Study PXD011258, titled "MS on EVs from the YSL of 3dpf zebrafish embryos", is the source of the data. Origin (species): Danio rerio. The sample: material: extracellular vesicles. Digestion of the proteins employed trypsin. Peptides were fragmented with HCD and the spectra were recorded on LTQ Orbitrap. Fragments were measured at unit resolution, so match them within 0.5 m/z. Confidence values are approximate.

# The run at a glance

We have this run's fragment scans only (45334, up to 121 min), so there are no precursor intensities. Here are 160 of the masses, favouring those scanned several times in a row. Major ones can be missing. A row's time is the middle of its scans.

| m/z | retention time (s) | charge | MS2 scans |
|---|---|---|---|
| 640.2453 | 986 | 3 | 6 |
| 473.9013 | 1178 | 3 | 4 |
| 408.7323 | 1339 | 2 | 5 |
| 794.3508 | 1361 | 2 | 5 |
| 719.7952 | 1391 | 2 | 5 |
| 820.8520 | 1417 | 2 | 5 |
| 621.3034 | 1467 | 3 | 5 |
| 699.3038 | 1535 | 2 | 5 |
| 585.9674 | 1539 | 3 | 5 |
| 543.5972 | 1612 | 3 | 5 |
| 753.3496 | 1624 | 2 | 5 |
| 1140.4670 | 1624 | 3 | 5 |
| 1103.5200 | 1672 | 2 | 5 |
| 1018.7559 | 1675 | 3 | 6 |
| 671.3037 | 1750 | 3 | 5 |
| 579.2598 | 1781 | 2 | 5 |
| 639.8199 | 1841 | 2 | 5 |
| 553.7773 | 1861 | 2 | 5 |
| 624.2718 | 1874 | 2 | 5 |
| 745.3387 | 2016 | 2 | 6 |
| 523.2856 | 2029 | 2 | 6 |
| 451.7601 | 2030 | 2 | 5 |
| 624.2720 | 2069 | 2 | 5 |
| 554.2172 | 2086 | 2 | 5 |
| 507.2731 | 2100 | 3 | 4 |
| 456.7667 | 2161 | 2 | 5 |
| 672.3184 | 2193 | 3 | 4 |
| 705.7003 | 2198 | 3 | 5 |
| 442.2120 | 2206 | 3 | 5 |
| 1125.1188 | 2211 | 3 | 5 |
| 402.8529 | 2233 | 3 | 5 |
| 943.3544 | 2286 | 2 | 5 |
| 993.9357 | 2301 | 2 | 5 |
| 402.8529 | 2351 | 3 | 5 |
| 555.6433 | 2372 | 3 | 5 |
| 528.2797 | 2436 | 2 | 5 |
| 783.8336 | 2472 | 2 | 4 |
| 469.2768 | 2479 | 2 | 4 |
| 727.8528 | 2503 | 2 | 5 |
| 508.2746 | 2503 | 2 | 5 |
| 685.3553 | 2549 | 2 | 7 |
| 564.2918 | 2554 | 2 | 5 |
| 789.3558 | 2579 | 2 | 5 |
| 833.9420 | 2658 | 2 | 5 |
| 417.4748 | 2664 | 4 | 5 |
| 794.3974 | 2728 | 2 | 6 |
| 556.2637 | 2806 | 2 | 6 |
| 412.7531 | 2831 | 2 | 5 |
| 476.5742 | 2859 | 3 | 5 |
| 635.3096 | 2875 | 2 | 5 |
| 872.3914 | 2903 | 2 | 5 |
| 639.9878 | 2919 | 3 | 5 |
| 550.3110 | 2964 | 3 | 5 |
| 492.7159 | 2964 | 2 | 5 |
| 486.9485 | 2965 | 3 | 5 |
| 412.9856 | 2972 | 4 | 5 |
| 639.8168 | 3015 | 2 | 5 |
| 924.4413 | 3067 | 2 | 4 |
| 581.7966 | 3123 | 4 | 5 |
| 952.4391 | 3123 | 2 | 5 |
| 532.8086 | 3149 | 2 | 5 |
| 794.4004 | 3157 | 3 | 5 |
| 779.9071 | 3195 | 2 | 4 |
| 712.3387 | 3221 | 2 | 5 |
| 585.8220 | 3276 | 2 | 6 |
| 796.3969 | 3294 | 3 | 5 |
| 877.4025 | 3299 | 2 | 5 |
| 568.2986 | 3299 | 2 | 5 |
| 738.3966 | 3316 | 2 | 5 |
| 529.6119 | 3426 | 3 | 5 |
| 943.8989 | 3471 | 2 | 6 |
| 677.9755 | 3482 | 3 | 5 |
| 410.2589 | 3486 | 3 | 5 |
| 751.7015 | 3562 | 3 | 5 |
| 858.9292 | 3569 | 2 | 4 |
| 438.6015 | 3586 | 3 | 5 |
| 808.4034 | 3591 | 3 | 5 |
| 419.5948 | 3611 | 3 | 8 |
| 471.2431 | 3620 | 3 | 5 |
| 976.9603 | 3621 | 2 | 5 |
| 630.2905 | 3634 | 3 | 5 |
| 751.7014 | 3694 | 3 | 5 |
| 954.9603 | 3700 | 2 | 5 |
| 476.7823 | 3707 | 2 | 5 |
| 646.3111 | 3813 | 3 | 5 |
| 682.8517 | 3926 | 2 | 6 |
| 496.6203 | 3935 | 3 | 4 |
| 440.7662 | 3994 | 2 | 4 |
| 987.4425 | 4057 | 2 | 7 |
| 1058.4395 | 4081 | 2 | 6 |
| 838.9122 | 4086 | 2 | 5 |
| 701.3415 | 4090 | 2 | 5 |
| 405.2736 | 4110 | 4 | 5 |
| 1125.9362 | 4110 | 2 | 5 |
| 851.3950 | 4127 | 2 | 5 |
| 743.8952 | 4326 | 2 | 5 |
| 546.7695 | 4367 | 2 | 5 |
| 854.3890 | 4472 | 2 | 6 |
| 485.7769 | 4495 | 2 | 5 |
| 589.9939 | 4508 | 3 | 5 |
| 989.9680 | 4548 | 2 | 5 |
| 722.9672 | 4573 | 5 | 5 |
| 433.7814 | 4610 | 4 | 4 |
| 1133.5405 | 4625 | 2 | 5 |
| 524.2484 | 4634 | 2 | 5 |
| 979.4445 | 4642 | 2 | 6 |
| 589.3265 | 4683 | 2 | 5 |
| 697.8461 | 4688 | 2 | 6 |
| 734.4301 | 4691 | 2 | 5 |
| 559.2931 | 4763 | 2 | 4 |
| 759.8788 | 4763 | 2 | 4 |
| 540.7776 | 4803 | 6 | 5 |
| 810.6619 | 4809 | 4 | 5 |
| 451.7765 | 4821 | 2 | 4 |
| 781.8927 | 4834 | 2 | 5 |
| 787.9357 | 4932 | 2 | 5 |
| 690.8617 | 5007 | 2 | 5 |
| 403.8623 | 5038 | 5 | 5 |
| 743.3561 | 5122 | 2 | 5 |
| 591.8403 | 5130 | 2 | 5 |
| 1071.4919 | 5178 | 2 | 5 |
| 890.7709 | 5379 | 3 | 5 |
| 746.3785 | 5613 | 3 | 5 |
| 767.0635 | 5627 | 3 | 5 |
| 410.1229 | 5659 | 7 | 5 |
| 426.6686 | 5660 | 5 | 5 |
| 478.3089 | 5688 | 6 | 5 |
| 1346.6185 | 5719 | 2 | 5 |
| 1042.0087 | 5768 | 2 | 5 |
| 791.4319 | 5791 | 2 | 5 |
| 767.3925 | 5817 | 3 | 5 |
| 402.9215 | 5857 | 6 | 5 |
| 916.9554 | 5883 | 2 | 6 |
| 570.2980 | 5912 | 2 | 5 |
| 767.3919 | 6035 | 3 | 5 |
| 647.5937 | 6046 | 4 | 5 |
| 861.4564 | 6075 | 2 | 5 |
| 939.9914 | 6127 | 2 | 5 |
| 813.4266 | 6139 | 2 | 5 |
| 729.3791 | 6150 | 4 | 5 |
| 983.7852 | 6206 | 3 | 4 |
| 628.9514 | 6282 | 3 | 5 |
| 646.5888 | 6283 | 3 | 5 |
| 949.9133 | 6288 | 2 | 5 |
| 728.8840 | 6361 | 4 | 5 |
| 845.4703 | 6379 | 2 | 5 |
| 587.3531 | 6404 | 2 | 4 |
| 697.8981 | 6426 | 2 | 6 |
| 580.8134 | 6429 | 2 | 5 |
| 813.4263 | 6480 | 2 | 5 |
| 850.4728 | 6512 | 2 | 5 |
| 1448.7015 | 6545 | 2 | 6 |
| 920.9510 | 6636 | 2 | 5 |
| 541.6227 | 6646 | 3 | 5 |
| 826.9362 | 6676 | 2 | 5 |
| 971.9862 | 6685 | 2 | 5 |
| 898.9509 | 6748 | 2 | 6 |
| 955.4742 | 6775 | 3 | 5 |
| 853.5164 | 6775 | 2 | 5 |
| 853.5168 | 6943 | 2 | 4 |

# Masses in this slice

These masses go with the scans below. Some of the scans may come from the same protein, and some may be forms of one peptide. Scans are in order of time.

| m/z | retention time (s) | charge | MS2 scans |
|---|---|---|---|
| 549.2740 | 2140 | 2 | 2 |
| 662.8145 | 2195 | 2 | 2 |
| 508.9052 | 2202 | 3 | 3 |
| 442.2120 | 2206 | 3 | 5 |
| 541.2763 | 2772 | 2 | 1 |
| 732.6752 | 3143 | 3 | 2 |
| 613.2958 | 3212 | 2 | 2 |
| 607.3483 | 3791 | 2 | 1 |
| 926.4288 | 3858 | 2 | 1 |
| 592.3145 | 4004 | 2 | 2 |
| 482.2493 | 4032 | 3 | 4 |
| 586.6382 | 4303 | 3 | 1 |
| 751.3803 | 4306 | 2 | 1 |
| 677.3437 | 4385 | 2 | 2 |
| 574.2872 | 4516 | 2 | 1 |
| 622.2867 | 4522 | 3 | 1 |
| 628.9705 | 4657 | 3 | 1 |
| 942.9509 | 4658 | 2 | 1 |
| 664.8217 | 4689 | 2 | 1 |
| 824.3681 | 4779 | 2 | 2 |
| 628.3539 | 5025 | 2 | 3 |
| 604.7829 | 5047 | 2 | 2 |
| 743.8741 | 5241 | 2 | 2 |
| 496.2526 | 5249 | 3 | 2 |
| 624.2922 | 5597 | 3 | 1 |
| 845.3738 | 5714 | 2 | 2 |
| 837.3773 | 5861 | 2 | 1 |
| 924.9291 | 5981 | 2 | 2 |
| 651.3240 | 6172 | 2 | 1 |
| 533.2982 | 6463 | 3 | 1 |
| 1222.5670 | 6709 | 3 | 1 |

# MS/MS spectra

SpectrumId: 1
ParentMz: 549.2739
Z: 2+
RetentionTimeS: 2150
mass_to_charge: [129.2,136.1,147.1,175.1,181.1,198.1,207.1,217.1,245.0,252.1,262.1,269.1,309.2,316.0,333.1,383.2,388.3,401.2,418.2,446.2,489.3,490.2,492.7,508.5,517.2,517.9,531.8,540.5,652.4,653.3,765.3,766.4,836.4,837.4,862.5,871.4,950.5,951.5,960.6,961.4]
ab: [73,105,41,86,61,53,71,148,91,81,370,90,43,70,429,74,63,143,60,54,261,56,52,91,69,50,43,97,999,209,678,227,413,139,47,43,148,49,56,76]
Best hit: M[Oxidation]NAIYTNVR
ID confidence: 99%
Next best: none
From: Apolipoprotein Bb, tandem duplicate 1 isoform X1 (apobb.1, A0A8M2B7H0)
Annotated peaks: 136.1 = Imm-Y, 175.1 = y1, 245.0 = b2-17, 262.1 = b2, 316.0 = b3-17, 333.1 = b3, 383.2 = y6^2+, 388.3 = y3, 418.2 = a4, 446.2 = b4, 489.3 = y4, 490.2 = y4 M+1, 540.5 = p-18^2+, 652.4 = y5, 653.3 = y5 M+1, 765.3 = y6, 766.4 = y6 M+1, 836.4 = y7, 837.4 = y7 M+1, 950.5 = y8, 951.5 = y8 M+1

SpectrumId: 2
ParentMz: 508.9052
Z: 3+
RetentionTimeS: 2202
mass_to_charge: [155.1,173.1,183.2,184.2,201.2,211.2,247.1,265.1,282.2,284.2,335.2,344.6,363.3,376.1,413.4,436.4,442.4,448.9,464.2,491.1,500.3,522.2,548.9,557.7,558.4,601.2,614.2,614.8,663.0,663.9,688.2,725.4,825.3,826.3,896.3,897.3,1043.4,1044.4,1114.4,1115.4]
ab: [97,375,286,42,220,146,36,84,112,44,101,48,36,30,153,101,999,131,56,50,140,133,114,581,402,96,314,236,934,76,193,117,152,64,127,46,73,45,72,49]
Best hit: AEPLAFAHSHEC[Carbamidomethyl]R
ID confidence: 99%
Next best: none
From: Apolipoprotein Bb, tandem duplicate 1 isoform X1 (apobb.1, A0A8M2B7H0)
Annotated peaks: 173.1 = a2, 183.2 = b2-18, 201.2 = b2, 335.2 = y2, 344.6 = y5^2+, 413.4 = y6^2+, 442.4 = y11^3+, 448.9 = y7^2+, 522.2 = y8^2+ or b10-18^2+, 548.9 = y9-18^2+, 557.7 = y9^2+, 601.2 = y4, 614.2 = y10^2+, 663.0 = y11^2+, 688.2 = y5, 825.3 = y6, 826.3 = y6 M+1, 896.3 = y7, 897.3 = y7 M+1, 1043.4 = y8, 1044.4 = y8 M+1, 1114.4 = y9, 1115.4 = y9 M+1

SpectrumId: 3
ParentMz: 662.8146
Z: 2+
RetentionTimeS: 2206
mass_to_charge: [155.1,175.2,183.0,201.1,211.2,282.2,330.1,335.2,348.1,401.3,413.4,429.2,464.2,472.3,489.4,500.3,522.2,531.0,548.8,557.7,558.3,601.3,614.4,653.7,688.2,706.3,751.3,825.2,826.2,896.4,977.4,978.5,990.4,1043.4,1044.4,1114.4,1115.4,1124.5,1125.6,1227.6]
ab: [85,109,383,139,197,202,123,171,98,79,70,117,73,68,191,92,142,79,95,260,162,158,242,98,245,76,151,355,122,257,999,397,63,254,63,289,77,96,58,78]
Against scan 2, this peptide measures about 200.08 Da lighter. Shared peaks include scan 2's y5, y6, y6^2+, y7, y8, y9, y9^2+ and y10^2+.
Best hit: PLAFAHSHEC[Carbamidomethyl]R
ID confidence: 99%
Next best: none
From: Apolipoprotein Bb, tandem duplicate 1 isoform X1 (apobb.1, A0A8M2B7H0)
Annotated peaks: 175.2 = y1, 183.0 = a2, 211.2 = b2, 282.2 = b3, 335.2 = y2, 401.3 = a4, 413.4 = y6^2+, 429.2 = b4, 464.2 = y3, 472.3 = a5, 500.3 = b5, 522.2 = y8^2+, 548.8 = y9-18^2+, 557.7 = y9^2+, 601.3 = y4, 614.4 = y10^2+, 653.7 = p-18^2+, 688.2 = y5, 706.3 = b7-18, 825.2 = y6, 826.2 = y6 M+1, 896.4 = y7, 990.4 = b9, 1043.4 = y8, 1044.4 = y8 M+1, 1114.4 = y9, 1115.4 = y9 M+1, 1227.6 = y10

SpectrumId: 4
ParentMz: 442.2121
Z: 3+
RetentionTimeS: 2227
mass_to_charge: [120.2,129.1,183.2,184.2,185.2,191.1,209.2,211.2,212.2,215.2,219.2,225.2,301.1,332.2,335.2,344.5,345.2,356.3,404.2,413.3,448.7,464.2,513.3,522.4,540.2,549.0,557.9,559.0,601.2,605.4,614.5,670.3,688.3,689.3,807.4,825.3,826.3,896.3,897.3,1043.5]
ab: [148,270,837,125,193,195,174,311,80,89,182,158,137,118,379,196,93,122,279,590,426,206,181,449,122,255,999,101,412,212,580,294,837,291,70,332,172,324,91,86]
The same neutral mass as scan 3, at another charge and at about the same time. Shared peaks include scan 3's y5, y6, y6^2+, y7, y8, y8^2+, y9^2+ and y10^2+.
Best hit: PLAFAHSHEC[Carbamidomethyl]R
ID confidence: 99%
Next best: none
From: Apolipoprotein Bb, tandem duplicate 1 isoform X1 (apobb.1, A0A8M2B7H0)
Annotated peaks: 120.2 = Imm-F, 183.2 = a2, 211.2 = b2, 215.2 = b4^2+, 301.1 = y4^2+, 335.2 = y2, 344.5 = y5^2+, 413.3 = y6^2+, 448.7 = y7^2+, 464.2 = y3, 513.3 = y8-18^2+, 522.4 = y8^2+, 557.9 = y9^2+, 601.2 = y4, 605.4 = y10-18^2+, 614.5 = y10^2+, 688.3 = y5, 689.3 = y5 M+1, 807.4 = y6-18, 825.3 = y6, 826.3 = y6 M+1, 896.3 = y7, 897.3 = y7 M+1, 1043.5 = y8

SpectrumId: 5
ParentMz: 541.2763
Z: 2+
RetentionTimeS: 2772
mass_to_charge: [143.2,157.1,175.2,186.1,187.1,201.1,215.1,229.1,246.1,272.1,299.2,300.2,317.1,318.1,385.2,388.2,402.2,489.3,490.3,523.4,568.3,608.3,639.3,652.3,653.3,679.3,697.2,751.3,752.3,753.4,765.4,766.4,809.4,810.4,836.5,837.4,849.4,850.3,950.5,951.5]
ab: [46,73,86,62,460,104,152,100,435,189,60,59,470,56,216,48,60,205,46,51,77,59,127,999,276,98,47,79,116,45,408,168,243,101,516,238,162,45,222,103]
Relative to scan 1, the neutral mass is about 16.00 Da lighter. Recurring here: scan 1's y1, y3, y4, y5, y6, y7 and y8. Moved by the same mass: scan 1's b2 to 246.1, b3 to 317.1.
Best hit: MNAIYTNVR
ID confidence: 99%
Next best: none
From: Apolipoprotein Bb, tandem duplicate 1 isoform X1 (apobb.1, A0A8M2B7H0)
Annotated peaks: 157.1 = y1-18, 175.2 = y1, 229.1 = b2-17, 246.1 = b2, 299.2 = b3-18, 317.1 = b3, 388.2 = y3, 402.2 = a4, 489.3 = y4, 490.3 = y4 M+1, 652.3 = y5, 653.3 = y5 M+1, 765.4 = y6, 766.4 = y6 M+1, 836.5 = y7, 837.4 = y7 M+1, 950.5 = y8, 951.5 = y8 M+1

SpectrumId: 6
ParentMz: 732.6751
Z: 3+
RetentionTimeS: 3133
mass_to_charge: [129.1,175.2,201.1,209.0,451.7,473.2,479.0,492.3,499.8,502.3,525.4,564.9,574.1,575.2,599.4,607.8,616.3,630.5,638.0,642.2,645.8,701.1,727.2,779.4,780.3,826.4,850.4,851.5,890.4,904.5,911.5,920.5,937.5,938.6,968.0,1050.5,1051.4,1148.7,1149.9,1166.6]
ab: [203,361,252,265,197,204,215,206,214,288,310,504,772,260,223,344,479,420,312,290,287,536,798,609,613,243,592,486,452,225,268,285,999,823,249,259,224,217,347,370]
Best hit: FNNHEFNKDLSAYNTPER
ID confidence: 99%
Next best: none
From: Apolipoprotein Bb, tandem duplicate 1 isoform X1 (apobb.1, A0A8M2B7H0)
Annotated peaks: 175.2 = y1, 201.1 = y3^2+, 473.2 = b12^3+, 502.3 = y4, 574.1 = b9^2+, 599.4 = b15^3+ or y5-17, 607.8 = y15^3+, 616.3 = y5, 630.5 = b10^2+, 642.2 = b5, 645.8 = y16^3+, 779.4 = y6, 850.4 = y7, 937.5 = y8, 968.0 = y16^2+, 1050.5 = y9

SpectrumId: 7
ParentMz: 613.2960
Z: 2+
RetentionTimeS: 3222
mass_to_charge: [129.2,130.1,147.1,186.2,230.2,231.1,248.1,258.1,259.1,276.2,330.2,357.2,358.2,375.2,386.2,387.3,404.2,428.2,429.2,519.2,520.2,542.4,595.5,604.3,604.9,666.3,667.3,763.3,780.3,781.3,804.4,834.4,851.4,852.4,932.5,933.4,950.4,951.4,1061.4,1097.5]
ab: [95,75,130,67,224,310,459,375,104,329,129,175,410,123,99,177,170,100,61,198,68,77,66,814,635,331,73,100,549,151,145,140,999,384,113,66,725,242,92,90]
Best hit: QFVANFDQEK
ID confidence: 99%
Next best: none
From: Apolipoprotein Bb, tandem duplicate 1 isoform X1 (apobb.1, A0A8M2B7H0)
Annotated peaks: 129.2 = y1-18, 147.1 = y1, 248.1 = a2, 258.1 = b2-18, 276.2 = y2 or b2, 357.2 = b3-18, 358.2 = b3-17, 375.2 = b3, 386.2 = y3-18, 387.3 = y3-17, 404.2 = y3, 428.2 = b4-18, 519.2 = y4, 520.2 = y4 M+1, 542.4 = b5-18, 604.3 = p-18^2+, 666.3 = y5, 667.3 = y5 M+1, 763.3 = y6-17, 780.3 = y6, 781.3 = y6 M+1, 804.4 = b7-18, 834.4 = y7-17, 851.4 = y7, 852.4 = y7 M+1, 932.5 = b8-18 or y8-18, 950.4 = y8, 951.4 = y8 M+1, 1061.4 = b9-18, 1097.5 = y9

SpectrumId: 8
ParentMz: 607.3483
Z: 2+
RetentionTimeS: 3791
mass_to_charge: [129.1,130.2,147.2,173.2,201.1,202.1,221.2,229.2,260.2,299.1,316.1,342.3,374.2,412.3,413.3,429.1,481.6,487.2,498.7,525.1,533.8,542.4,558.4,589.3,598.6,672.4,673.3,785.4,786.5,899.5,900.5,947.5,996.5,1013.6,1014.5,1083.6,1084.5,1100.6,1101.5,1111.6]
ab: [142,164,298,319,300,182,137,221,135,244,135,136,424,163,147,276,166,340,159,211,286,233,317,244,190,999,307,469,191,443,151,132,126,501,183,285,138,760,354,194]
Best hit: ISNNLNALNIK
ID confidence: 99%
Next best: none
From: Apolipoprotein Bb, tandem duplicate 1 isoform X1 (apobb.1, A0A8M2B7H0)
Annotated peaks: 129.1 = y1-18, 130.2 = y1-17, 147.2 = y1, 173.2 = a2, 201.1 = b2, 260.2 = y2, 374.2 = y3, 412.3 = b4-17, 429.1 = b4, 487.2 = y4, 542.4 = b5, 558.4 = y5, 598.6 = p-18^2+, 672.4 = y6, 673.3 = y6 M+1, 785.4 = y7, 786.5 = y7 M+1, 899.5 = y8, 900.5 = y8 M+1, 996.5 = y9-17, 1013.6 = y9, 1014.5 = y9 M+1, 1083.6 = y10-17, 1084.5 = y10-17 M+1, 1100.6 = y10, 1101.5 = y10 M+1

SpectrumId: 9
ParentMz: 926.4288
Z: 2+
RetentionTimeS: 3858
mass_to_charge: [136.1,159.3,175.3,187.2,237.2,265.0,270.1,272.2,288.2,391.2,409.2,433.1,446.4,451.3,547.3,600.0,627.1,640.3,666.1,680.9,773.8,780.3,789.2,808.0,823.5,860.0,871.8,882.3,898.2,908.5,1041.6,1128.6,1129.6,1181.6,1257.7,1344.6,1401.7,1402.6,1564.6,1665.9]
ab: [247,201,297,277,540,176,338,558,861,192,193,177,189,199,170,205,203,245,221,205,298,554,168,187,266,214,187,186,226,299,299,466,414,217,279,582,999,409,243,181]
Best hit: SVTYGSESNFNSQYLR
ID confidence: 99%
Next best: none
From: Apolipoprotein Bb, tandem duplicate 1 isoform X1 (apobb.1, A0A8M2B7H0)
Annotated peaks: 136.1 = Imm-Y, 159.3 = a2, 175.3 = y1, 187.2 = b2, 270.1 = b3-18 or y2-18, 288.2 = y2 or b3, 433.1 = b4-18 or y3-18, 451.3 = y3 or b4, 780.3 = y6, 908.5 = b9-17, 1041.6 = y8, 1128.6 = y9, 1129.6 = y9 M+1, 1257.7 = y10, 1344.6 = y11, 1401.7 = y12, 1402.6 = y12 M+1, 1564.6 = b14 or y13, 1665.9 = y14

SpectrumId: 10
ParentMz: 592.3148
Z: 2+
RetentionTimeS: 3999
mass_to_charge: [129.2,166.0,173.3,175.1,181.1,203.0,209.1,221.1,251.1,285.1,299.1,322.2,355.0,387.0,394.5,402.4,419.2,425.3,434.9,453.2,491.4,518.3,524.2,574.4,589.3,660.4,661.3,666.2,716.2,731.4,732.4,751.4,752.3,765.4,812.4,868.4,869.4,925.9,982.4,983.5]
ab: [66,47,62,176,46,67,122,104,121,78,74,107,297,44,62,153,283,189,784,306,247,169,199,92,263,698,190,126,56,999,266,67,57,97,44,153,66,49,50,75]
Best hit: SDLHAAAVPFR
ID confidence: 99%
Next best: none
From: Apolipoprotein Bb, tandem duplicate 1 isoform X1 (apobb.1, A0A8M2B7H0)
Annotated peaks: 175.1 = y1 or a2, 203.0 = b2, 299.1 = b3-17, 322.2 = y2, 419.2 = y3, 425.3 = a4, 434.9 = y8^2+, 453.2 = b4, 491.4 = y9^2+, 518.3 = y4, 524.2 = b5, 589.3 = y5, 660.4 = y6, 661.3 = y6 M+1, 666.2 = b7, 731.4 = y7, 732.4 = y7 M+1, 765.4 = b8, 868.4 = y8, 869.4 = y8 M+1

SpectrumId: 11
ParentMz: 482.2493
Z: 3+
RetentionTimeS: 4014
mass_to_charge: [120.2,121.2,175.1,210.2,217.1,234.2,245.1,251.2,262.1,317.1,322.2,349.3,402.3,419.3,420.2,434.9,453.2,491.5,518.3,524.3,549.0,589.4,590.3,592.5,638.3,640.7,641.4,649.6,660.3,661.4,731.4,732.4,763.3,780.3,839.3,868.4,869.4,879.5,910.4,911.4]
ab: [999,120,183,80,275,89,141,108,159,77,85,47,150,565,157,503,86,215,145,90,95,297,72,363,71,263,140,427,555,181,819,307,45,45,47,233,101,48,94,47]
Compared with scan 10, this peptide measures about 261.11 Da heavier. Shared peaks include scan 10's y3, y4, y5, y6, y7, y8, y8^2+ and y9^2+.
Best hit: FNSDLHAAAVPFR
ID confidence: 99%
Next best: none
From: Apolipoprotein Bb, tandem duplicate 1 isoform X1 (apobb.1, A0A8M2B7H0)
Annotated peaks: 120.2 = Imm-F, 175.1 = y1, 210.2 = y3^2+, 234.2 = a2, 245.1 = b2-17, 262.1 = b2, 322.2 = y2, 402.3 = y3-17, 419.3 = y3, 420.2 = y3 M+1, 434.9 = y8^2+, 491.5 = y9^2+, 518.3 = y4, 549.0 = y10^2+, 589.4 = y5, 590.3 = y5 M+1, 592.5 = y11^2+, 649.6 = y12^2+, 660.3 = y6, 661.4 = y6 M+1, 731.4 = y7, 732.4 = y7 M+1, 839.3 = b8-17, 868.4 = y8, 869.4 = y8 M+1, 910.4 = b9-17, 911.4 = b9-17 M+1

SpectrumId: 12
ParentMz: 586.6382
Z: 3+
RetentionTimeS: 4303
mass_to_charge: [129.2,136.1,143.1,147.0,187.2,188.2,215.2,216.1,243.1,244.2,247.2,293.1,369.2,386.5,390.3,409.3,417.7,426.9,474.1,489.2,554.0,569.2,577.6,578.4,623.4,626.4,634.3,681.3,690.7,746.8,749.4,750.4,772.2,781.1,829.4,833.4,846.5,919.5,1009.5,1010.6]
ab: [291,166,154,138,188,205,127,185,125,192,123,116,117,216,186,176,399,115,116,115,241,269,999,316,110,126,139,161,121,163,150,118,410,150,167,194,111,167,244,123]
Best hit: NTYEIKYEDLVATAK
ID confidence: 99%
Next best: none
From: Apolipoprotein Bb, tandem duplicate 1 isoform X1 (apobb.1, A0A8M2B7H0)
Annotated peaks: 136.1 = Imm-Y, 147.0 = y1, 188.2 = a2, 216.1 = b2, 390.3 = y4, 417.7 = y11^3+, 489.2 = y5, 569.2 = y10^2+, 690.7 = y12^2+, 749.4 = b6, 772.2 = y13^2+, 846.5 = y8, 1009.5 = y9, 1010.6 = y9 M+1

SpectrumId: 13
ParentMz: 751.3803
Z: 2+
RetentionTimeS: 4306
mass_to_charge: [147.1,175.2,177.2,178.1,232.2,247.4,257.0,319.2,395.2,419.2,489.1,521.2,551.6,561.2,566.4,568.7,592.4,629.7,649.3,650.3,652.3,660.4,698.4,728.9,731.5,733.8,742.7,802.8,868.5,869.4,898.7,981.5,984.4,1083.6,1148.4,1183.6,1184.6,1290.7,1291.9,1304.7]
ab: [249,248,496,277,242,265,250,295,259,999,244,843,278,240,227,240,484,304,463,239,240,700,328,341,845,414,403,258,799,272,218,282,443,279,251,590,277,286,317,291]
Relative to scan 11, this peptide measures about 57.02 Da heavier. The peaks in common include that scan's y1, y3, y6, y7, y8, y11^2+ and y12^2+. Shifted by that mass: that scan's b2 to 319.2.
Best hit: [Carbamidomethyl]-FNSDLHAAAVPFR
ID confidence: 75%
Next best: other, probability 25%
From: Apolipoprotein Bb, tandem duplicate 1 isoform X1 (apobb.1, A0A8M2B7H0), if the peptide is right
Annotated peaks: 175.2 = y1, 177.2 = a1, 319.2 = b2, 419.2 = y3, 521.2 = b4, 592.4 = y11^2+, 649.3 = y12^2+, 660.4 = y6, 731.5 = y7, 742.7 = p-18^2+, 868.5 = y8, 869.4 = y8 M+1, 981.5 = y9, 984.4 = b9, 1083.6 = b10, 1183.6 = y11, 1184.6 = y11 M+1

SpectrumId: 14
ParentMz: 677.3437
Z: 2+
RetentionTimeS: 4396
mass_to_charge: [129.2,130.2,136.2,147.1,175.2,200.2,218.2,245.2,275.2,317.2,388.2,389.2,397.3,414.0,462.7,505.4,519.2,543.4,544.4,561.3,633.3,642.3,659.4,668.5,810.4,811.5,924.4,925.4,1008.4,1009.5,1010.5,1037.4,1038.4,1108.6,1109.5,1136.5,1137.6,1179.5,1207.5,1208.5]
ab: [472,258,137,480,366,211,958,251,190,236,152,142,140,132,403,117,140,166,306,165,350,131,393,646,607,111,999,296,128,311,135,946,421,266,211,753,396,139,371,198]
Best hit: [Acetyl]-FRDYADNLVAK
ID confidence: 70%
Next best: other, probability 30%
From: Apolipoprotein Bb, tandem duplicate 1 isoform X1 (apobb.1, A0A8M2B7H0), if the peptide is right
Annotated peaks: 129.2 = y1-18, 136.2 = Imm-Y, 147.1 = y1, 200.2 = y2-18, 218.2 = y2, 317.2 = y3, 462.7 = b7^2+, 519.2 = b8^2+, 544.4 = y5, 642.3 = y6-17, 659.4 = y6, 668.5 = p-18^2+, 810.4 = b6, 811.5 = b6 M+1, 924.4 = b7, 925.4 = b7 M+1, 1008.4 = y9, 1037.4 = b8, 1038.4 = b8 M+1, 1108.6 = a9, 1136.5 = b9, 1137.6 = b9 M+1, 1207.5 = b10, 1208.5 = b10 M+1

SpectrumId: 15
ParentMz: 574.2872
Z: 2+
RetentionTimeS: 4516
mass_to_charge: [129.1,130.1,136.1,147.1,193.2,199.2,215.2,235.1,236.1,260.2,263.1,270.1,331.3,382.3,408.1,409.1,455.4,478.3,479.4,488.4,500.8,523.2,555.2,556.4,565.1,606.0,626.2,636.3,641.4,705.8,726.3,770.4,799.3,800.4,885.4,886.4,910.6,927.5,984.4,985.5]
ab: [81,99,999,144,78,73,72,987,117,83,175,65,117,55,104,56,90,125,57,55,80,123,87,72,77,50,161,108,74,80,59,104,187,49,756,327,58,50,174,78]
Best hit: YVDEYFAIK
ID confidence: 99%
Next best: none
From: Apolipoprotein Bb, tandem duplicate 1 isoform X1 (apobb.1, A0A8M2B7H0)
Annotated peaks: 129.1 = y1-18, 130.1 = y1-17, 147.1 = y1, 235.1 = a2, 260.2 = y2, 263.1 = b2, 331.3 = y3, 478.3 = y4, 641.4 = y5, 770.4 = y6, 799.3 = b6-18, 885.4 = y7, 886.4 = y7 M+1, 984.4 = y8, 985.5 = y8 M+1

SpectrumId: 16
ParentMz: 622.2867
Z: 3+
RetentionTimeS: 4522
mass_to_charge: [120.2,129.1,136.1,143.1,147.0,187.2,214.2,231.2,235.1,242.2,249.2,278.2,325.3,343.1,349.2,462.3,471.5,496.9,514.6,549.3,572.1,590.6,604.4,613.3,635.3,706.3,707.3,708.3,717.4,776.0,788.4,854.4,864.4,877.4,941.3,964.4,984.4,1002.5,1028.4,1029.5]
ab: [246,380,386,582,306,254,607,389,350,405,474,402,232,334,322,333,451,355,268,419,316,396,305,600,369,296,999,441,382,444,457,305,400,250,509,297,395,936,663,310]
Best hit: EFVNYALSSM[Oxidation]SAC[Carbamidomethyl]IEK
ID confidence: 90%
Next best: none
From: Apolipoprotein Bb, tandem duplicate 1 isoform X1 (apobb.1, A0A8M2B7H0)
Annotated peaks: 120.2 = Imm-F, 129.1 = y1-18, 136.1 = Imm-Y, 147.0 = y1, 249.2 = a2, 471.5 = y8^2+, 514.6 = y9^2+, 549.3 = y4, 706.3 = b6-18, 707.3 = y6, 708.3 = y6 M+1, 854.4 = y7, 941.3 = y8, 1028.4 = y9, 1029.5 = y9 M+1

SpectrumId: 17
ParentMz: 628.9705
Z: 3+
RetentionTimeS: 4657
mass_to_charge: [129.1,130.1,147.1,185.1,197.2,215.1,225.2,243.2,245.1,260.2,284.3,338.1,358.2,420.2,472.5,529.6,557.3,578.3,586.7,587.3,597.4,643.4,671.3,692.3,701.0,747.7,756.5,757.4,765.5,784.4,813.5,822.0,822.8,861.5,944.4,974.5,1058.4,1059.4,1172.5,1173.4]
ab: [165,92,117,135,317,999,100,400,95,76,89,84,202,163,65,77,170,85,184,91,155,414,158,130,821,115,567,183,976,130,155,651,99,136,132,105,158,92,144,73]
Best hit: EIIEDLNNC[Carbamidomethyl]LNHC[Carbamidomethyl]IK
ID confidence: 99%
Next best: none
From: Apolipoprotein Bb, tandem duplicate 1 isoform X1 (apobb.1, A0A8M2B7H0)
Annotated peaks: 129.1 = y1-18, 147.1 = y1, 215.1 = a2, 225.2 = b2-18, 243.2 = b2, 260.2 = y2, 338.1 = b3-18, 420.2 = y3, 529.6 = y8^2+, 557.3 = y4, 586.7 = y9^2+, 643.4 = y10^2+, 671.3 = y5, 701.0 = y11^2+, 756.5 = y12-18^2+, 765.5 = y12^2+, 784.4 = y6, 813.5 = b13^2+, 822.0 = y13^2+, 944.4 = y7, 1058.4 = y8, 1059.4 = y8 M+1, 1172.5 = y9, 1173.4 = y9 M+1

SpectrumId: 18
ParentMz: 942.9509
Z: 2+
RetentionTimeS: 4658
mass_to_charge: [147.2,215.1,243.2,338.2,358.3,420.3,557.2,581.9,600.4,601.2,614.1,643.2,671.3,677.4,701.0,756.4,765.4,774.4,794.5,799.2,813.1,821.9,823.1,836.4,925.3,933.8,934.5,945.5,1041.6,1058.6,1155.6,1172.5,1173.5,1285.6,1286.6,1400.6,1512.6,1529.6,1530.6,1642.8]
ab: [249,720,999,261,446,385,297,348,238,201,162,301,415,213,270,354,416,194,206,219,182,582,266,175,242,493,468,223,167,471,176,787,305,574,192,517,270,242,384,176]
The same neutral mass as scan 17, at another charge and at about the same time. Shared peaks include that scan's y4, y5, y8, y9, y10^2+, y11^2+, y12^2+ and y13^2+.
Best hit: EIIEDLNNC[Carbamidomethyl]LNHC[Carbamidomethyl]IK
ID confidence: 99%
Next best: none
From: Apolipoprotein Bb, tandem duplicate 1 isoform X1 (apobb.1, A0A8M2B7H0)
Annotated peaks: 147.2 = y1, 215.1 = a2, 243.2 = b2, 338.2 = b3-18, 420.3 = y3, 557.2 = y4, 600.4 = b5, 643.2 = y10^2+, 671.3 = y5, 701.0 = y11^2+, 765.4 = y12^2+, 821.9 = y13^2+, 933.8 = p-18^2+, 1041.6 = y8-17, 1058.6 = y8, 1155.6 = y9-17, 1172.5 = y9, 1173.5 = y9 M+1, 1285.6 = y10, 1286.6 = y10 M+1, 1400.6 = y11, 1512.6 = y12-17, 1529.6 = y12, 1642.8 = y13

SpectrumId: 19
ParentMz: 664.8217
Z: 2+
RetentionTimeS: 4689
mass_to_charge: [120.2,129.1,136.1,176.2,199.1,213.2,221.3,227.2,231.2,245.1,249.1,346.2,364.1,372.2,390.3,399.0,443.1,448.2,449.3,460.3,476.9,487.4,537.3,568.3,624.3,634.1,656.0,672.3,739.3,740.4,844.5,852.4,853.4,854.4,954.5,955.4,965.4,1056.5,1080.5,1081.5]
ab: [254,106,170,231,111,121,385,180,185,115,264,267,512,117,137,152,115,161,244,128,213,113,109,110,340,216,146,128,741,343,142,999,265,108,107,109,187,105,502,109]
Best hit: FTDILN[Deamidated]SFNEK
ID confidence: 99%
Next best: none
From: Apolipoprotein Bb, tandem duplicate 1 isoform X1 (apobb.1, A0A8M2B7H0)
Annotated peaks: 129.1 = y1-18, 221.3 = a2, 231.2 = b2-18, 249.1 = b2, 346.2 = b3-18, 364.1 = b3, 372.2 = y3-18, 390.3 = y3, 449.3 = a4, 537.3 = y4, 624.3 = y5, 656.0 = p-18^2+, 739.3 = y6, 740.4 = y6 M+1, 852.4 = y7, 853.4 = y7 M+1, 965.4 = y8, 1080.5 = y9, 1081.5 = y9 M+1

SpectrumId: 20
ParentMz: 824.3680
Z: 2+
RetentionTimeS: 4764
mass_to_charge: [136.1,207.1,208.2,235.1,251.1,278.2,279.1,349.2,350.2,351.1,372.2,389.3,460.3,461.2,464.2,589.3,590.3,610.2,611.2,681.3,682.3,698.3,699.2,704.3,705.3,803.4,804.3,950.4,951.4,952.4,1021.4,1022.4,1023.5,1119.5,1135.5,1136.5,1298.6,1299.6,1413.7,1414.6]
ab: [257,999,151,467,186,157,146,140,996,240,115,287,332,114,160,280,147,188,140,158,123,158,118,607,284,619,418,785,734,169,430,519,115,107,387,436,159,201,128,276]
Best hit: SFDYNAFVDEANQK
ID confidence: 99%
Next best: none
From: Apolipoprotein Bb, tandem duplicate 1 isoform X1 (apobb.1, A0A8M2B7H0)
Annotated peaks: 136.1 = Imm-Y, 207.1 = a2, 235.1 = b2, 350.2 = b3, 351.1 = b3 M+1, 372.2 = y3-17, 389.3 = y3, 460.3 = y4, 461.2 = y4 M+1, 589.3 = y5, 610.2 = b5-17, 681.3 = b6-17, 698.3 = b6, 704.3 = y6, 705.3 = y6 M+1, 803.4 = y7, 950.4 = y8, 1021.4 = y9, 1135.5 = y10, 1298.6 = y11, 1413.7 = y12

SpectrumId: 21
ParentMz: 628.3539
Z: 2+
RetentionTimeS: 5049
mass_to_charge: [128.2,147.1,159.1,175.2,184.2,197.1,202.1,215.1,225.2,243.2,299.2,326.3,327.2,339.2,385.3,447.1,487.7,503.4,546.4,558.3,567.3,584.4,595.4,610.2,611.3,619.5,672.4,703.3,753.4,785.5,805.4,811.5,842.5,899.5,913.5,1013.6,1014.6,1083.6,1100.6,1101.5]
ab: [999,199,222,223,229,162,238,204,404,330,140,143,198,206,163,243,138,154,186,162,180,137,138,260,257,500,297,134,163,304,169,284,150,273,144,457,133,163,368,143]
Relative to scan 8, the neutral mass is about 42.01 Da heavier. The peaks in common include that scan's y1, y5, y6, y7, y8, y9 and y10. Shifted by that mass: scan 8's b2 to 243.2, b5 to 584.4.
Best hit: [Acetyl]-ISNNLNALNIK
ID confidence: 80%
Next best: other, probability 20%
From: Apolipoprotein Bb, tandem duplicate 1 isoform X1 (apobb.1, A0A8M2B7H0), if the peptide is right
Annotated peaks: 128.2 = a1, 147.1 = y1, 215.1 = a2, 225.2 = b2-18, 243.2 = b2, 339.2 = b3-18, 558.3 = y5, 567.3 = b5-17, 584.4 = b5, 619.5 = p-18^2+, 672.4 = y6, 785.5 = y7, 899.5 = y8, 1013.6 = y9, 1014.6 = y9 M+1, 1083.6 = y10-17, 1100.6 = y10, 1101.5 = y10 M+1

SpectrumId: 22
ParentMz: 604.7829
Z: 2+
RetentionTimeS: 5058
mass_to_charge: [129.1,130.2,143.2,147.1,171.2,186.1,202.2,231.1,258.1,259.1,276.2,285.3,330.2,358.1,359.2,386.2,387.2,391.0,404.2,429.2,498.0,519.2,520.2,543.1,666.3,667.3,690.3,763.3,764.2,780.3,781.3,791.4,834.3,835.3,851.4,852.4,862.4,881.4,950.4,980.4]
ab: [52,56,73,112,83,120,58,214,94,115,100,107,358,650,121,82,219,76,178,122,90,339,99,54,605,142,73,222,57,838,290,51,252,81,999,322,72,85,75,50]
Relative to scan 7, this peptide measures about 17.03 Da lighter. The peaks in common include that scan's y1, y3, y4, y5, y6, y7 and y8. Shifted by that mass: that scan's b3 to 358.1.
Best hit: [Gln->pyro-Glu]-QFVANFDQEK
ID confidence: 99%
Next best: none
From: Apolipoprotein Bb, tandem duplicate 1 isoform X1 (apobb.1, A0A8M2B7H0)
Annotated peaks: 129.1 = y1-18, 130.2 = y1-17, 147.1 = y1, 231.1 = a2, 258.1 = y2-18, 259.1 = b2, 276.2 = y2, 330.2 = a3, 358.1 = b3, 359.2 = b3 M+1, 386.2 = y3-18, 387.2 = y3-17, 404.2 = y3, 429.2 = b4, 519.2 = y4, 520.2 = y4 M+1, 666.3 = y5, 667.3 = y5 M+1, 690.3 = b6, 763.3 = y6-17, 764.2 = y6-17 M+1, 780.3 = y6, 781.3 = y6 M+1, 834.3 = y7-17, 835.3 = y7-17 M+1, 851.4 = y7, 852.4 = y7 M+1, 950.4 = y8

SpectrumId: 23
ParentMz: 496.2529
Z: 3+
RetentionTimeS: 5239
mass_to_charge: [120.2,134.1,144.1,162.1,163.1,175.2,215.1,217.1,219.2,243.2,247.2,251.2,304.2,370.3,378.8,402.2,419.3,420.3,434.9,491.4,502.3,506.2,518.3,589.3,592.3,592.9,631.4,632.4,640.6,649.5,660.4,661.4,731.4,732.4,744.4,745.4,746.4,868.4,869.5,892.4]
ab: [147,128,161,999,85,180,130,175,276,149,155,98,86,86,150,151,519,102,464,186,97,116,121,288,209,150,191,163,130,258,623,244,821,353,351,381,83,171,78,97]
Compared with scan 11, this peptide measures about 42.01 Da heavier. The peaks in common include that scan's y5, y6, y7, y8, y8^2+, y9^2+, y11^2+ and y12^2+.
Best hit: [Acetyl]-FNSDLHAAAVPFR
ID confidence: 85%
Next best: other, probability 15%
From: Apolipoprotein Bb, tandem duplicate 1 isoform X1 (apobb.1, A0A8M2B7H0)
Annotated peaks: 120.2 = Imm-F, 162.1 = a1, 175.2 = y1, 304.2 = b2 or y2-18, 378.8 = b6^2+, 402.2 = y3-17, 419.3 = y3, 420.3 = y3 M+1, 434.9 = y8^2+, 491.4 = y9^2+, 506.2 = b4, 518.3 = y4, 589.3 = y5, 592.3 = y11^2+, 649.5 = y12^2+, 660.4 = y6, 661.4 = y6 M+1, 731.4 = y7, 732.4 = y7 M+1, 868.4 = y8, 869.5 = y8 M+1

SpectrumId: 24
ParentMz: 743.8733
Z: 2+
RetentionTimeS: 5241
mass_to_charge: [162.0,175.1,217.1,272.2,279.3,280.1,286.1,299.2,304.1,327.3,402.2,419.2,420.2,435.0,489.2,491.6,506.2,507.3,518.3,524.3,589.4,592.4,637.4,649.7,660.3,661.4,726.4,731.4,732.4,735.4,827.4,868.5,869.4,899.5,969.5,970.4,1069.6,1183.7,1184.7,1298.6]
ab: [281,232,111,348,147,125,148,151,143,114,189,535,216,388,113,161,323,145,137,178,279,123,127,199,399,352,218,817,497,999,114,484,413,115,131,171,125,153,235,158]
The same neutral mass as scan 23, at another charge and at about the same time. Shared peaks include that scan's y5, y6, y7, y8, y8^2+, y9^2+, y11^2+ and y12^2+.
Best hit: [Acetyl]-FNSDLHAAAVPFR
ID confidence: 85%
Next best: other, probability 15%
From: Apolipoprotein Bb, tandem duplicate 1 isoform X1 (apobb.1, A0A8M2B7H0)
Annotated peaks: 162.0 = a1, 175.1 = y1, 286.1 = b2-18, 304.1 = b2, 402.2 = y3-17, 419.2 = y3, 435.0 = y8^2+, 489.2 = b4-17, 491.6 = y9^2+, 506.2 = b4, 507.3 = b4 M+1, 518.3 = y4, 589.4 = y5, 592.4 = y11^2+, 649.7 = y12^2+, 660.3 = y6, 731.4 = y7, 732.4 = y7 M+1, 827.4 = b7, 868.5 = y8, 969.5 = b9, 1183.7 = y11

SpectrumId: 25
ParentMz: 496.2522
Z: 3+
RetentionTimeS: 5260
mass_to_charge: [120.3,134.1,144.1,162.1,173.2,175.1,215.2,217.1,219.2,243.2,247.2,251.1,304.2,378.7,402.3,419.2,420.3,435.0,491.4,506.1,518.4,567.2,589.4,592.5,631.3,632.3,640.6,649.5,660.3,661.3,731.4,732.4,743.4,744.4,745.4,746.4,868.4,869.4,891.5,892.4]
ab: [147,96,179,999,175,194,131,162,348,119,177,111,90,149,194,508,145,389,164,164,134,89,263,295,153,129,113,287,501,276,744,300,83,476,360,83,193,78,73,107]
The same precursor as scan 23 and at about the same time. The peaks in common include scan 23's y5, y6, y7, y8, y8^2+, y9^2+, y11^2+ and y12^2+.
Best hit: [Acetyl]-FNSDLHAAAVPFR
ID confidence: 85%
Next best: other, probability 15%
From: Apolipoprotein Bb, tandem duplicate 1 isoform X1 (apobb.1, A0A8M2B7H0)
Annotated peaks: 162.1 = a1, 175.1 = y1, 304.2 = b2 or y2-18, 378.7 = b6^2+, 402.3 = y3-17, 419.2 = y3, 420.3 = y3 M+1, 435.0 = y8^2+, 491.4 = y9^2+, 506.1 = b4, 518.4 = y4, 589.4 = y5, 592.5 = y11^2+, 649.5 = y12^2+, 660.3 = y6, 661.3 = y6 M+1, 731.4 = y7, 732.4 = y7 M+1, 868.4 = y8, 869.4 = y8 M+1

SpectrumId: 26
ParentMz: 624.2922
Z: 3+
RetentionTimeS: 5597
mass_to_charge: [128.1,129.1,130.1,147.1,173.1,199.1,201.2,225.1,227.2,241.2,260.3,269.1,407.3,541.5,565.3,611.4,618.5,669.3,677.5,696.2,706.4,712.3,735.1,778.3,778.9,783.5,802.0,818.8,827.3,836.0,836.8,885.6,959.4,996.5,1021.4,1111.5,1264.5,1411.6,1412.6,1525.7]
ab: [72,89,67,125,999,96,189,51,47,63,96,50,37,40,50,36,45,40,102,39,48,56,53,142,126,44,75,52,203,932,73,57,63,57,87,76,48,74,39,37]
Best hit: TVDSDNQDHFFSAFLK
ID confidence: 99%
Next best: none
From: Apolipoprotein Bb, tandem duplicate 1 isoform X1 (apobb.1, A0A8M2B7H0)
Annotated peaks: 129.1 = y1-18, 147.1 = y1, 173.1 = a2, 201.2 = b2, 260.3 = y2, 407.3 = y3, 565.3 = y5, 611.4 = y10-18^2+, 618.5 = p-18^3+, 677.5 = y11^2+, 712.3 = y6, 735.1 = y12^2+, 778.3 = y13^2+, 827.3 = y14-18^2+ or y14-17^2+, 836.0 = y14^2+, 885.6 = y15^2+, 996.5 = y8, 1111.5 = y9

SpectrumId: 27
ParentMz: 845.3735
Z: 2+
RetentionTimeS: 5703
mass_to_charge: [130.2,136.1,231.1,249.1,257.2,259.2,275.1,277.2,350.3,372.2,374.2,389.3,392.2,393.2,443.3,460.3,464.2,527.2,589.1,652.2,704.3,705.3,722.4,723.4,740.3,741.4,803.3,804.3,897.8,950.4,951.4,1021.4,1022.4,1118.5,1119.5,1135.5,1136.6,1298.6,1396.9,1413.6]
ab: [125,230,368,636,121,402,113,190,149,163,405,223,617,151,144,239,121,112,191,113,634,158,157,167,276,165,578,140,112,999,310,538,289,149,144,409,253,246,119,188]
Compared with scan 20, this peptide measures about 42.01 Da heavier. The peaks in common include scan 20's y4, y6, y7, y8, y9, y10, y11 and y12. Shifted by that mass: scan 20's b2 to 277.2, b3 to 392.2, b6 to 740.3.
Best hit: [Acetyl]-SFDYNAFVDEANQK
ID confidence: 55%
Next best: other, probability 45%
From: Apolipoprotein Bb, tandem duplicate 1 isoform X1 (apobb.1, A0A8M2B7H0), if the peptide is right
Annotated peaks: 130.2 = b1 or y1-17, 136.1 = Imm-Y, 249.1 = a2, 257.2 = y2-18, 259.2 = b2-18, 275.1 = y2, 277.2 = b2, 372.2 = y3-17, 374.2 = b3-18, 389.3 = y3, 392.2 = b3, 393.2 = b3 M+1, 460.3 = y4, 527.2 = a4, 652.2 = b5-17, 704.3 = y6, 705.3 = y6 M+1, 722.4 = b6-18, 723.4 = b6-17, 740.3 = b6, 741.4 = b6 M+1, 803.3 = y7, 804.3 = y7 M+1, 950.4 = y8, 951.4 = y8 M+1, 1021.4 = y9, 1022.4 = y9 M+1, 1118.5 = y10-17, 1135.5 = y10, 1136.6 = y10 M+1, 1298.6 = y11, 1413.6 = y12

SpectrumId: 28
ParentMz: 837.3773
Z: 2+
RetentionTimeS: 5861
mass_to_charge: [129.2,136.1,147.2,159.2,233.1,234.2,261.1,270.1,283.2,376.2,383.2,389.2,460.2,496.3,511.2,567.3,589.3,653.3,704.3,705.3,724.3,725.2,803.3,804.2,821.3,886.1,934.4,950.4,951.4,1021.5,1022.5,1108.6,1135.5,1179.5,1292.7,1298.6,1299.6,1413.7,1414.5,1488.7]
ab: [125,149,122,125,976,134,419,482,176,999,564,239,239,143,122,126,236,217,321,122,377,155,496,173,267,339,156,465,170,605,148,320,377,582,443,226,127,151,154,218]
Against scan 20, the neutral mass is about 26.02 Da heavier. The peaks in common include scan 20's y5, y6, y7, y8, y9, y10, y11 and y12. Moved by the same mass: that scan's b2 to 261.1, b3 to 376.2, b6 to 724.3.
Best hit: [Delta:H(2)C(2)]-SFDYNAFVDEANQK
ID confidence: 80%
Next best: other, probability 20%
From: Apolipoprotein Bb, tandem duplicate 1 isoform X1 (apobb.1, A0A8M2B7H0), if the peptide is right
Annotated peaks: 129.2 = y1-18, 136.1 = Imm-Y, 147.2 = y1, 233.1 = a2, 261.1 = b2, 376.2 = b3, 389.2 = y3, 460.2 = y4, 511.2 = a4, 589.3 = y5, 653.3 = b5, 704.3 = y6, 705.3 = y6 M+1, 724.3 = b6, 725.2 = b6 M+1, 803.3 = y7, 804.2 = y7 M+1, 950.4 = y8, 951.4 = y8 M+1, 1021.5 = y9, 1022.5 = y9 M+1, 1135.5 = y10, 1298.6 = y11, 1299.6 = y11 M+1, 1413.7 = y12, 1414.5 = y12 M+1

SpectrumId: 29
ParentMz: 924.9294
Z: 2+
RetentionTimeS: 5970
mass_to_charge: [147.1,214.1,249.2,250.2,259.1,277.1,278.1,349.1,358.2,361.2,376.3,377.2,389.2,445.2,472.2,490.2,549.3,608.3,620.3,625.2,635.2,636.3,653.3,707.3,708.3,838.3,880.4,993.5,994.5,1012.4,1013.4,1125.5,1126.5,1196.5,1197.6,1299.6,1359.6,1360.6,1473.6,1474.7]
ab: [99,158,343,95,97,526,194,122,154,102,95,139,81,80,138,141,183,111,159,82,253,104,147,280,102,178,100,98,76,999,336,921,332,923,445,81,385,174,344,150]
Against scan 16, this peptide measures about 15.99 Da lighter. Recurring here: scan 16's y1 and y4. Shifted by that mass: scan 16's y7 to 838.3, y9 to 1012.4.
Best hit: EFVNYALSSMSAC[Carbamidomethyl]IEK
ID confidence: 99%
Next best: none
From: Apolipoprotein Bb, tandem duplicate 1 isoform X1 (apobb.1, A0A8M2B7H0)
Annotated peaks: 147.1 = y1, 249.2 = a2, 259.1 = b2-18 or y2-17, 277.1 = b2, 358.2 = b3-18, 376.3 = b3, 389.2 = y3, 472.2 = b4-18, 490.2 = b4, 549.3 = y4, 620.3 = y5, 625.2 = a5, 635.2 = b5-18, 653.3 = b5, 707.3 = y6 or b6-17, 838.3 = y7, 993.5 = b9-18, 1012.4 = y9, 1013.4 = y9 M+1, 1125.5 = y10, 1126.5 = y10 M+1, 1196.5 = y11, 1197.6 = y11 M+1, 1359.6 = y12, 1360.6 = y12 M+1, 1473.6 = y13, 1474.7 = y13 M+1

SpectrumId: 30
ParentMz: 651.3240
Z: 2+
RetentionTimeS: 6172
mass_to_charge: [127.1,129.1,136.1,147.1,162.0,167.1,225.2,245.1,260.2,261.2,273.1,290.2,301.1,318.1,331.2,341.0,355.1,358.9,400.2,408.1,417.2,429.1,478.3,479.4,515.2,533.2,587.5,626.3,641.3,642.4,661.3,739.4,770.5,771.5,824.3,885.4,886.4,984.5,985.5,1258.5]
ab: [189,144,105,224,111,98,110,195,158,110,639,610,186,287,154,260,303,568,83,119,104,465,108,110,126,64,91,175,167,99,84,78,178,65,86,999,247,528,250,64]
Against scan 15, the neutral mass is about 154.07 Da heavier. The peaks in common include that scan's y1, y2, y3, y4, y5, y6, y7 and y8. Moved by the same mass: scan 15's b2 to 417.2 (b3 here).
Best hit: [Delta:H(2)C(2)]-QYVDEYFAIK
ID confidence: 75%
Next best: other, probability 25%
From: Apolipoprotein Bb, tandem duplicate 1 isoform X1 (apobb.1, A0A8M2B7H0), if the peptide is right
Annotated peaks: 127.1 = a1, 129.1 = y1-18, 136.1 = Imm-Y, 147.1 = y1, 260.2 = y2, 290.2 = a2, 301.1 = b2-17, 318.1 = b2, 331.2 = y3, 400.2 = b3-17, 417.2 = b3, 478.3 = y4, 515.2 = b4-17, 641.3 = y5, 661.3 = b5, 770.5 = y6, 771.5 = y6 M+1, 824.3 = b6, 885.4 = y7, 886.4 = y7 M+1, 984.5 = y8, 985.5 = y8 M+1

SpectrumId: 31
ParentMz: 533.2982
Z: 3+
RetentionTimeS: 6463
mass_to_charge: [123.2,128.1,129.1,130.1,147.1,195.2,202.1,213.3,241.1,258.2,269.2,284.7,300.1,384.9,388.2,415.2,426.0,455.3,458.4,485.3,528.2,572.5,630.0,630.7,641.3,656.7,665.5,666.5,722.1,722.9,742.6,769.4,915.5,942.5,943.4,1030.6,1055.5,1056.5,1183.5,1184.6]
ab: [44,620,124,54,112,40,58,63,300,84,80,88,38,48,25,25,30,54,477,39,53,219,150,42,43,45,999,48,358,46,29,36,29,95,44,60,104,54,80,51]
Best hit: [Acetyl]-ILADIDIREEIQK
ID confidence: 85%
Next best: other, probability 15%
From: Apolipoprotein Bb, tandem duplicate 1 isoform X1 (apobb.1, A0A8M2B7H0)
Annotated peaks: 128.1 = a1, 147.1 = y1, 241.1 = a2, 258.2 = y2-17, 269.2 = b2, 284.7 = b5^2+, 388.2 = y3, 455.3 = b4, 458.4 = y7^2+, 572.5 = y9^2+, 630.0 = y10^2+, 665.5 = y11^2+, 722.1 = y12^2+, 915.5 = y7, 1030.6 = y8

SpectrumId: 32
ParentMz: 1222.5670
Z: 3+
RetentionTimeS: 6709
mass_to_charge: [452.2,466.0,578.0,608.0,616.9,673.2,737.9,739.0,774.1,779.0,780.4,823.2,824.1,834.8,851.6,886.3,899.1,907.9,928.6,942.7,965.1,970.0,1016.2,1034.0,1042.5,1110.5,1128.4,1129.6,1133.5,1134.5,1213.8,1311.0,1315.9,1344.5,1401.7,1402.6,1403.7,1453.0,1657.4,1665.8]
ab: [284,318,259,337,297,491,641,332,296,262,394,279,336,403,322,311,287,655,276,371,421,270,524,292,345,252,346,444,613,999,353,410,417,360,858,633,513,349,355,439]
Best hit: LM[Oxidation]GSHMSQNTEIEVAGLSVTYGSESNFNSQYLR
ID confidence: 50%
Next best: LMGSHM[Oxidation]SQNTEIEVAGLSVTYGSESNFNSQYLR, probability 40%
The doubt is over which residue is modified.
From: Apolipoprotein Bb, tandem duplicate 1 isoform X1 (apobb.1, A0A8M2B7H0)
Annotated peaks (best match): 616.9 = b11^2+, 673.2 = b6, 737.9 = b13^2+, 774.1 = y13-18^2+, 780.4 = y6, 823.2 = b15^2+, 851.6 = b16^2+, 899.1 = b17-18^2+, 907.9 = b17^2+, 1110.5 = y9-18, 1128.4 = y9, 1133.5 = b21^2+, 1344.5 = y11, 1401.7 = y12, 1402.6 = y12 M+1, 1665.8 = y14

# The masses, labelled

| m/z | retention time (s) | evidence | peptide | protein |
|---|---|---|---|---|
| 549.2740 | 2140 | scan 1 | M[Oxidation]NAIYTNVR | apobb.1 |
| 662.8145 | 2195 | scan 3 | PLAFAHSHEC[Carbamidomethyl]R | apobb.1 |
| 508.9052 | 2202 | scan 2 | AEPLAFAHSHEC[Carbamidomethyl]R | apobb.1 |
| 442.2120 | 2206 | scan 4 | PLAFAHSHEC[Carbamidomethyl]R | apobb.1 |
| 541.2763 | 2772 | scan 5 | MNAIYTNVR | apobb.1 |
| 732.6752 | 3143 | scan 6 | FNNHEFNKDLSAYNTPER | apobb.1 |
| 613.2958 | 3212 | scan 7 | QFVANFDQEK | apobb.1 |
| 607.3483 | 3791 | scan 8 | ISNNLNALNIK | apobb.1 |
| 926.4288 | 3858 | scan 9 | SVTYGSESNFNSQYLR | apobb.1 |
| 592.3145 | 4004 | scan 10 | SDLHAAAVPFR | apobb.1 |
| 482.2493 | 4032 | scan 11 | FNSDLHAAAVPFR | apobb.1 |
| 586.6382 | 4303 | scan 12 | NTYEIKYEDLVATAK | apobb.1 |
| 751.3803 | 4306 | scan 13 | [Carbamidomethyl]-FNSDLHAAAVPFR (uncertain) | apobb.1, if the peptide is right |
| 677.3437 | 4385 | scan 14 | [Acetyl]-FRDYADNLVAK (uncertain) | apobb.1, if the peptide is right |
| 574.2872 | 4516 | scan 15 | YVDEYFAIK | apobb.1 |
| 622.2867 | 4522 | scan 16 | EFVNYALSSM[Oxidation]SAC[Carbamidomethyl]IEK | apobb.1 |
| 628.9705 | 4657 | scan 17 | EIIEDLNNC[Carbamidomethyl]LNHC[Carbamidomethyl]IK | apobb.1 |
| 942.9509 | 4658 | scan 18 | EIIEDLNNC[Carbamidomethyl]LNHC[Carbamidomethyl]IK | apobb.1 |
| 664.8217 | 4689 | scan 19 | FTDILN[Deamidated]SFNEK | apobb.1 |
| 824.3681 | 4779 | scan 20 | SFDYNAFVDEANQK | apobb.1 |
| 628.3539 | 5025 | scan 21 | [Acetyl]-ISNNLNALNIK (uncertain) | apobb.1, if the peptide is right |
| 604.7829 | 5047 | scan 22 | [Gln->pyro-Glu]-QFVANFDQEK | apobb.1 |
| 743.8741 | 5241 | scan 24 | [Acetyl]-FNSDLHAAAVPFR | apobb.1 |
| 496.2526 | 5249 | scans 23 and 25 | [Acetyl]-FNSDLHAAAVPFR | apobb.1 |
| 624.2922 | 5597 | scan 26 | TVDSDNQDHFFSAFLK | apobb.1 |
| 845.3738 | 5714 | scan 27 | [Acetyl]-SFDYNAFVDEANQK (uncertain) | apobb.1, if the peptide is right |
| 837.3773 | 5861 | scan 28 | [Delta:H(2)C(2)]-SFDYNAFVDEANQK (uncertain) | apobb.1, if the peptide is right |
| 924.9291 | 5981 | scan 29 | EFVNYALSSMSAC[Carbamidomethyl]IEK | apobb.1 |
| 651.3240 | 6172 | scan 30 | [Delta:H(2)C(2)]-QYVDEYFAIK (uncertain) | apobb.1, if the peptide is right |
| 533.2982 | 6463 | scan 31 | [Acetyl]-ILADIDIREEIQK | apobb.1 |
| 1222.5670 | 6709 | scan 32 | LM[Oxidation]GSHMSQNTEIEVAGLSVTYGSESNFNSQYLR (site uncertain) | apobb.1 |

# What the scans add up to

- Scans 1, 2, 3, 4, 5, 6, 7, 8, 9, 10, 11, 12, 15, 16, 17, 18, 19, 20, 22, 23, 24, 25, 26, 29, 31 and 32: 18 peptides of Apolipoprotein Bb, tandem duplicate 1 isoform X1 (apobb.1, A0A8M2B7H0). These scans cover residues 1683-1693, 1724-1738, 1745-1790, 1821-1833, 1873-1890, 1906-1921, 2057-2067, 2103-2111, 2123-2132, 2180-2188, 2252-2266, 2270-2283, 2309-2324 and 2359-2371 of its 3739 residues. Scans 13, 14, 21, 27, 28 and 30 may belong here too.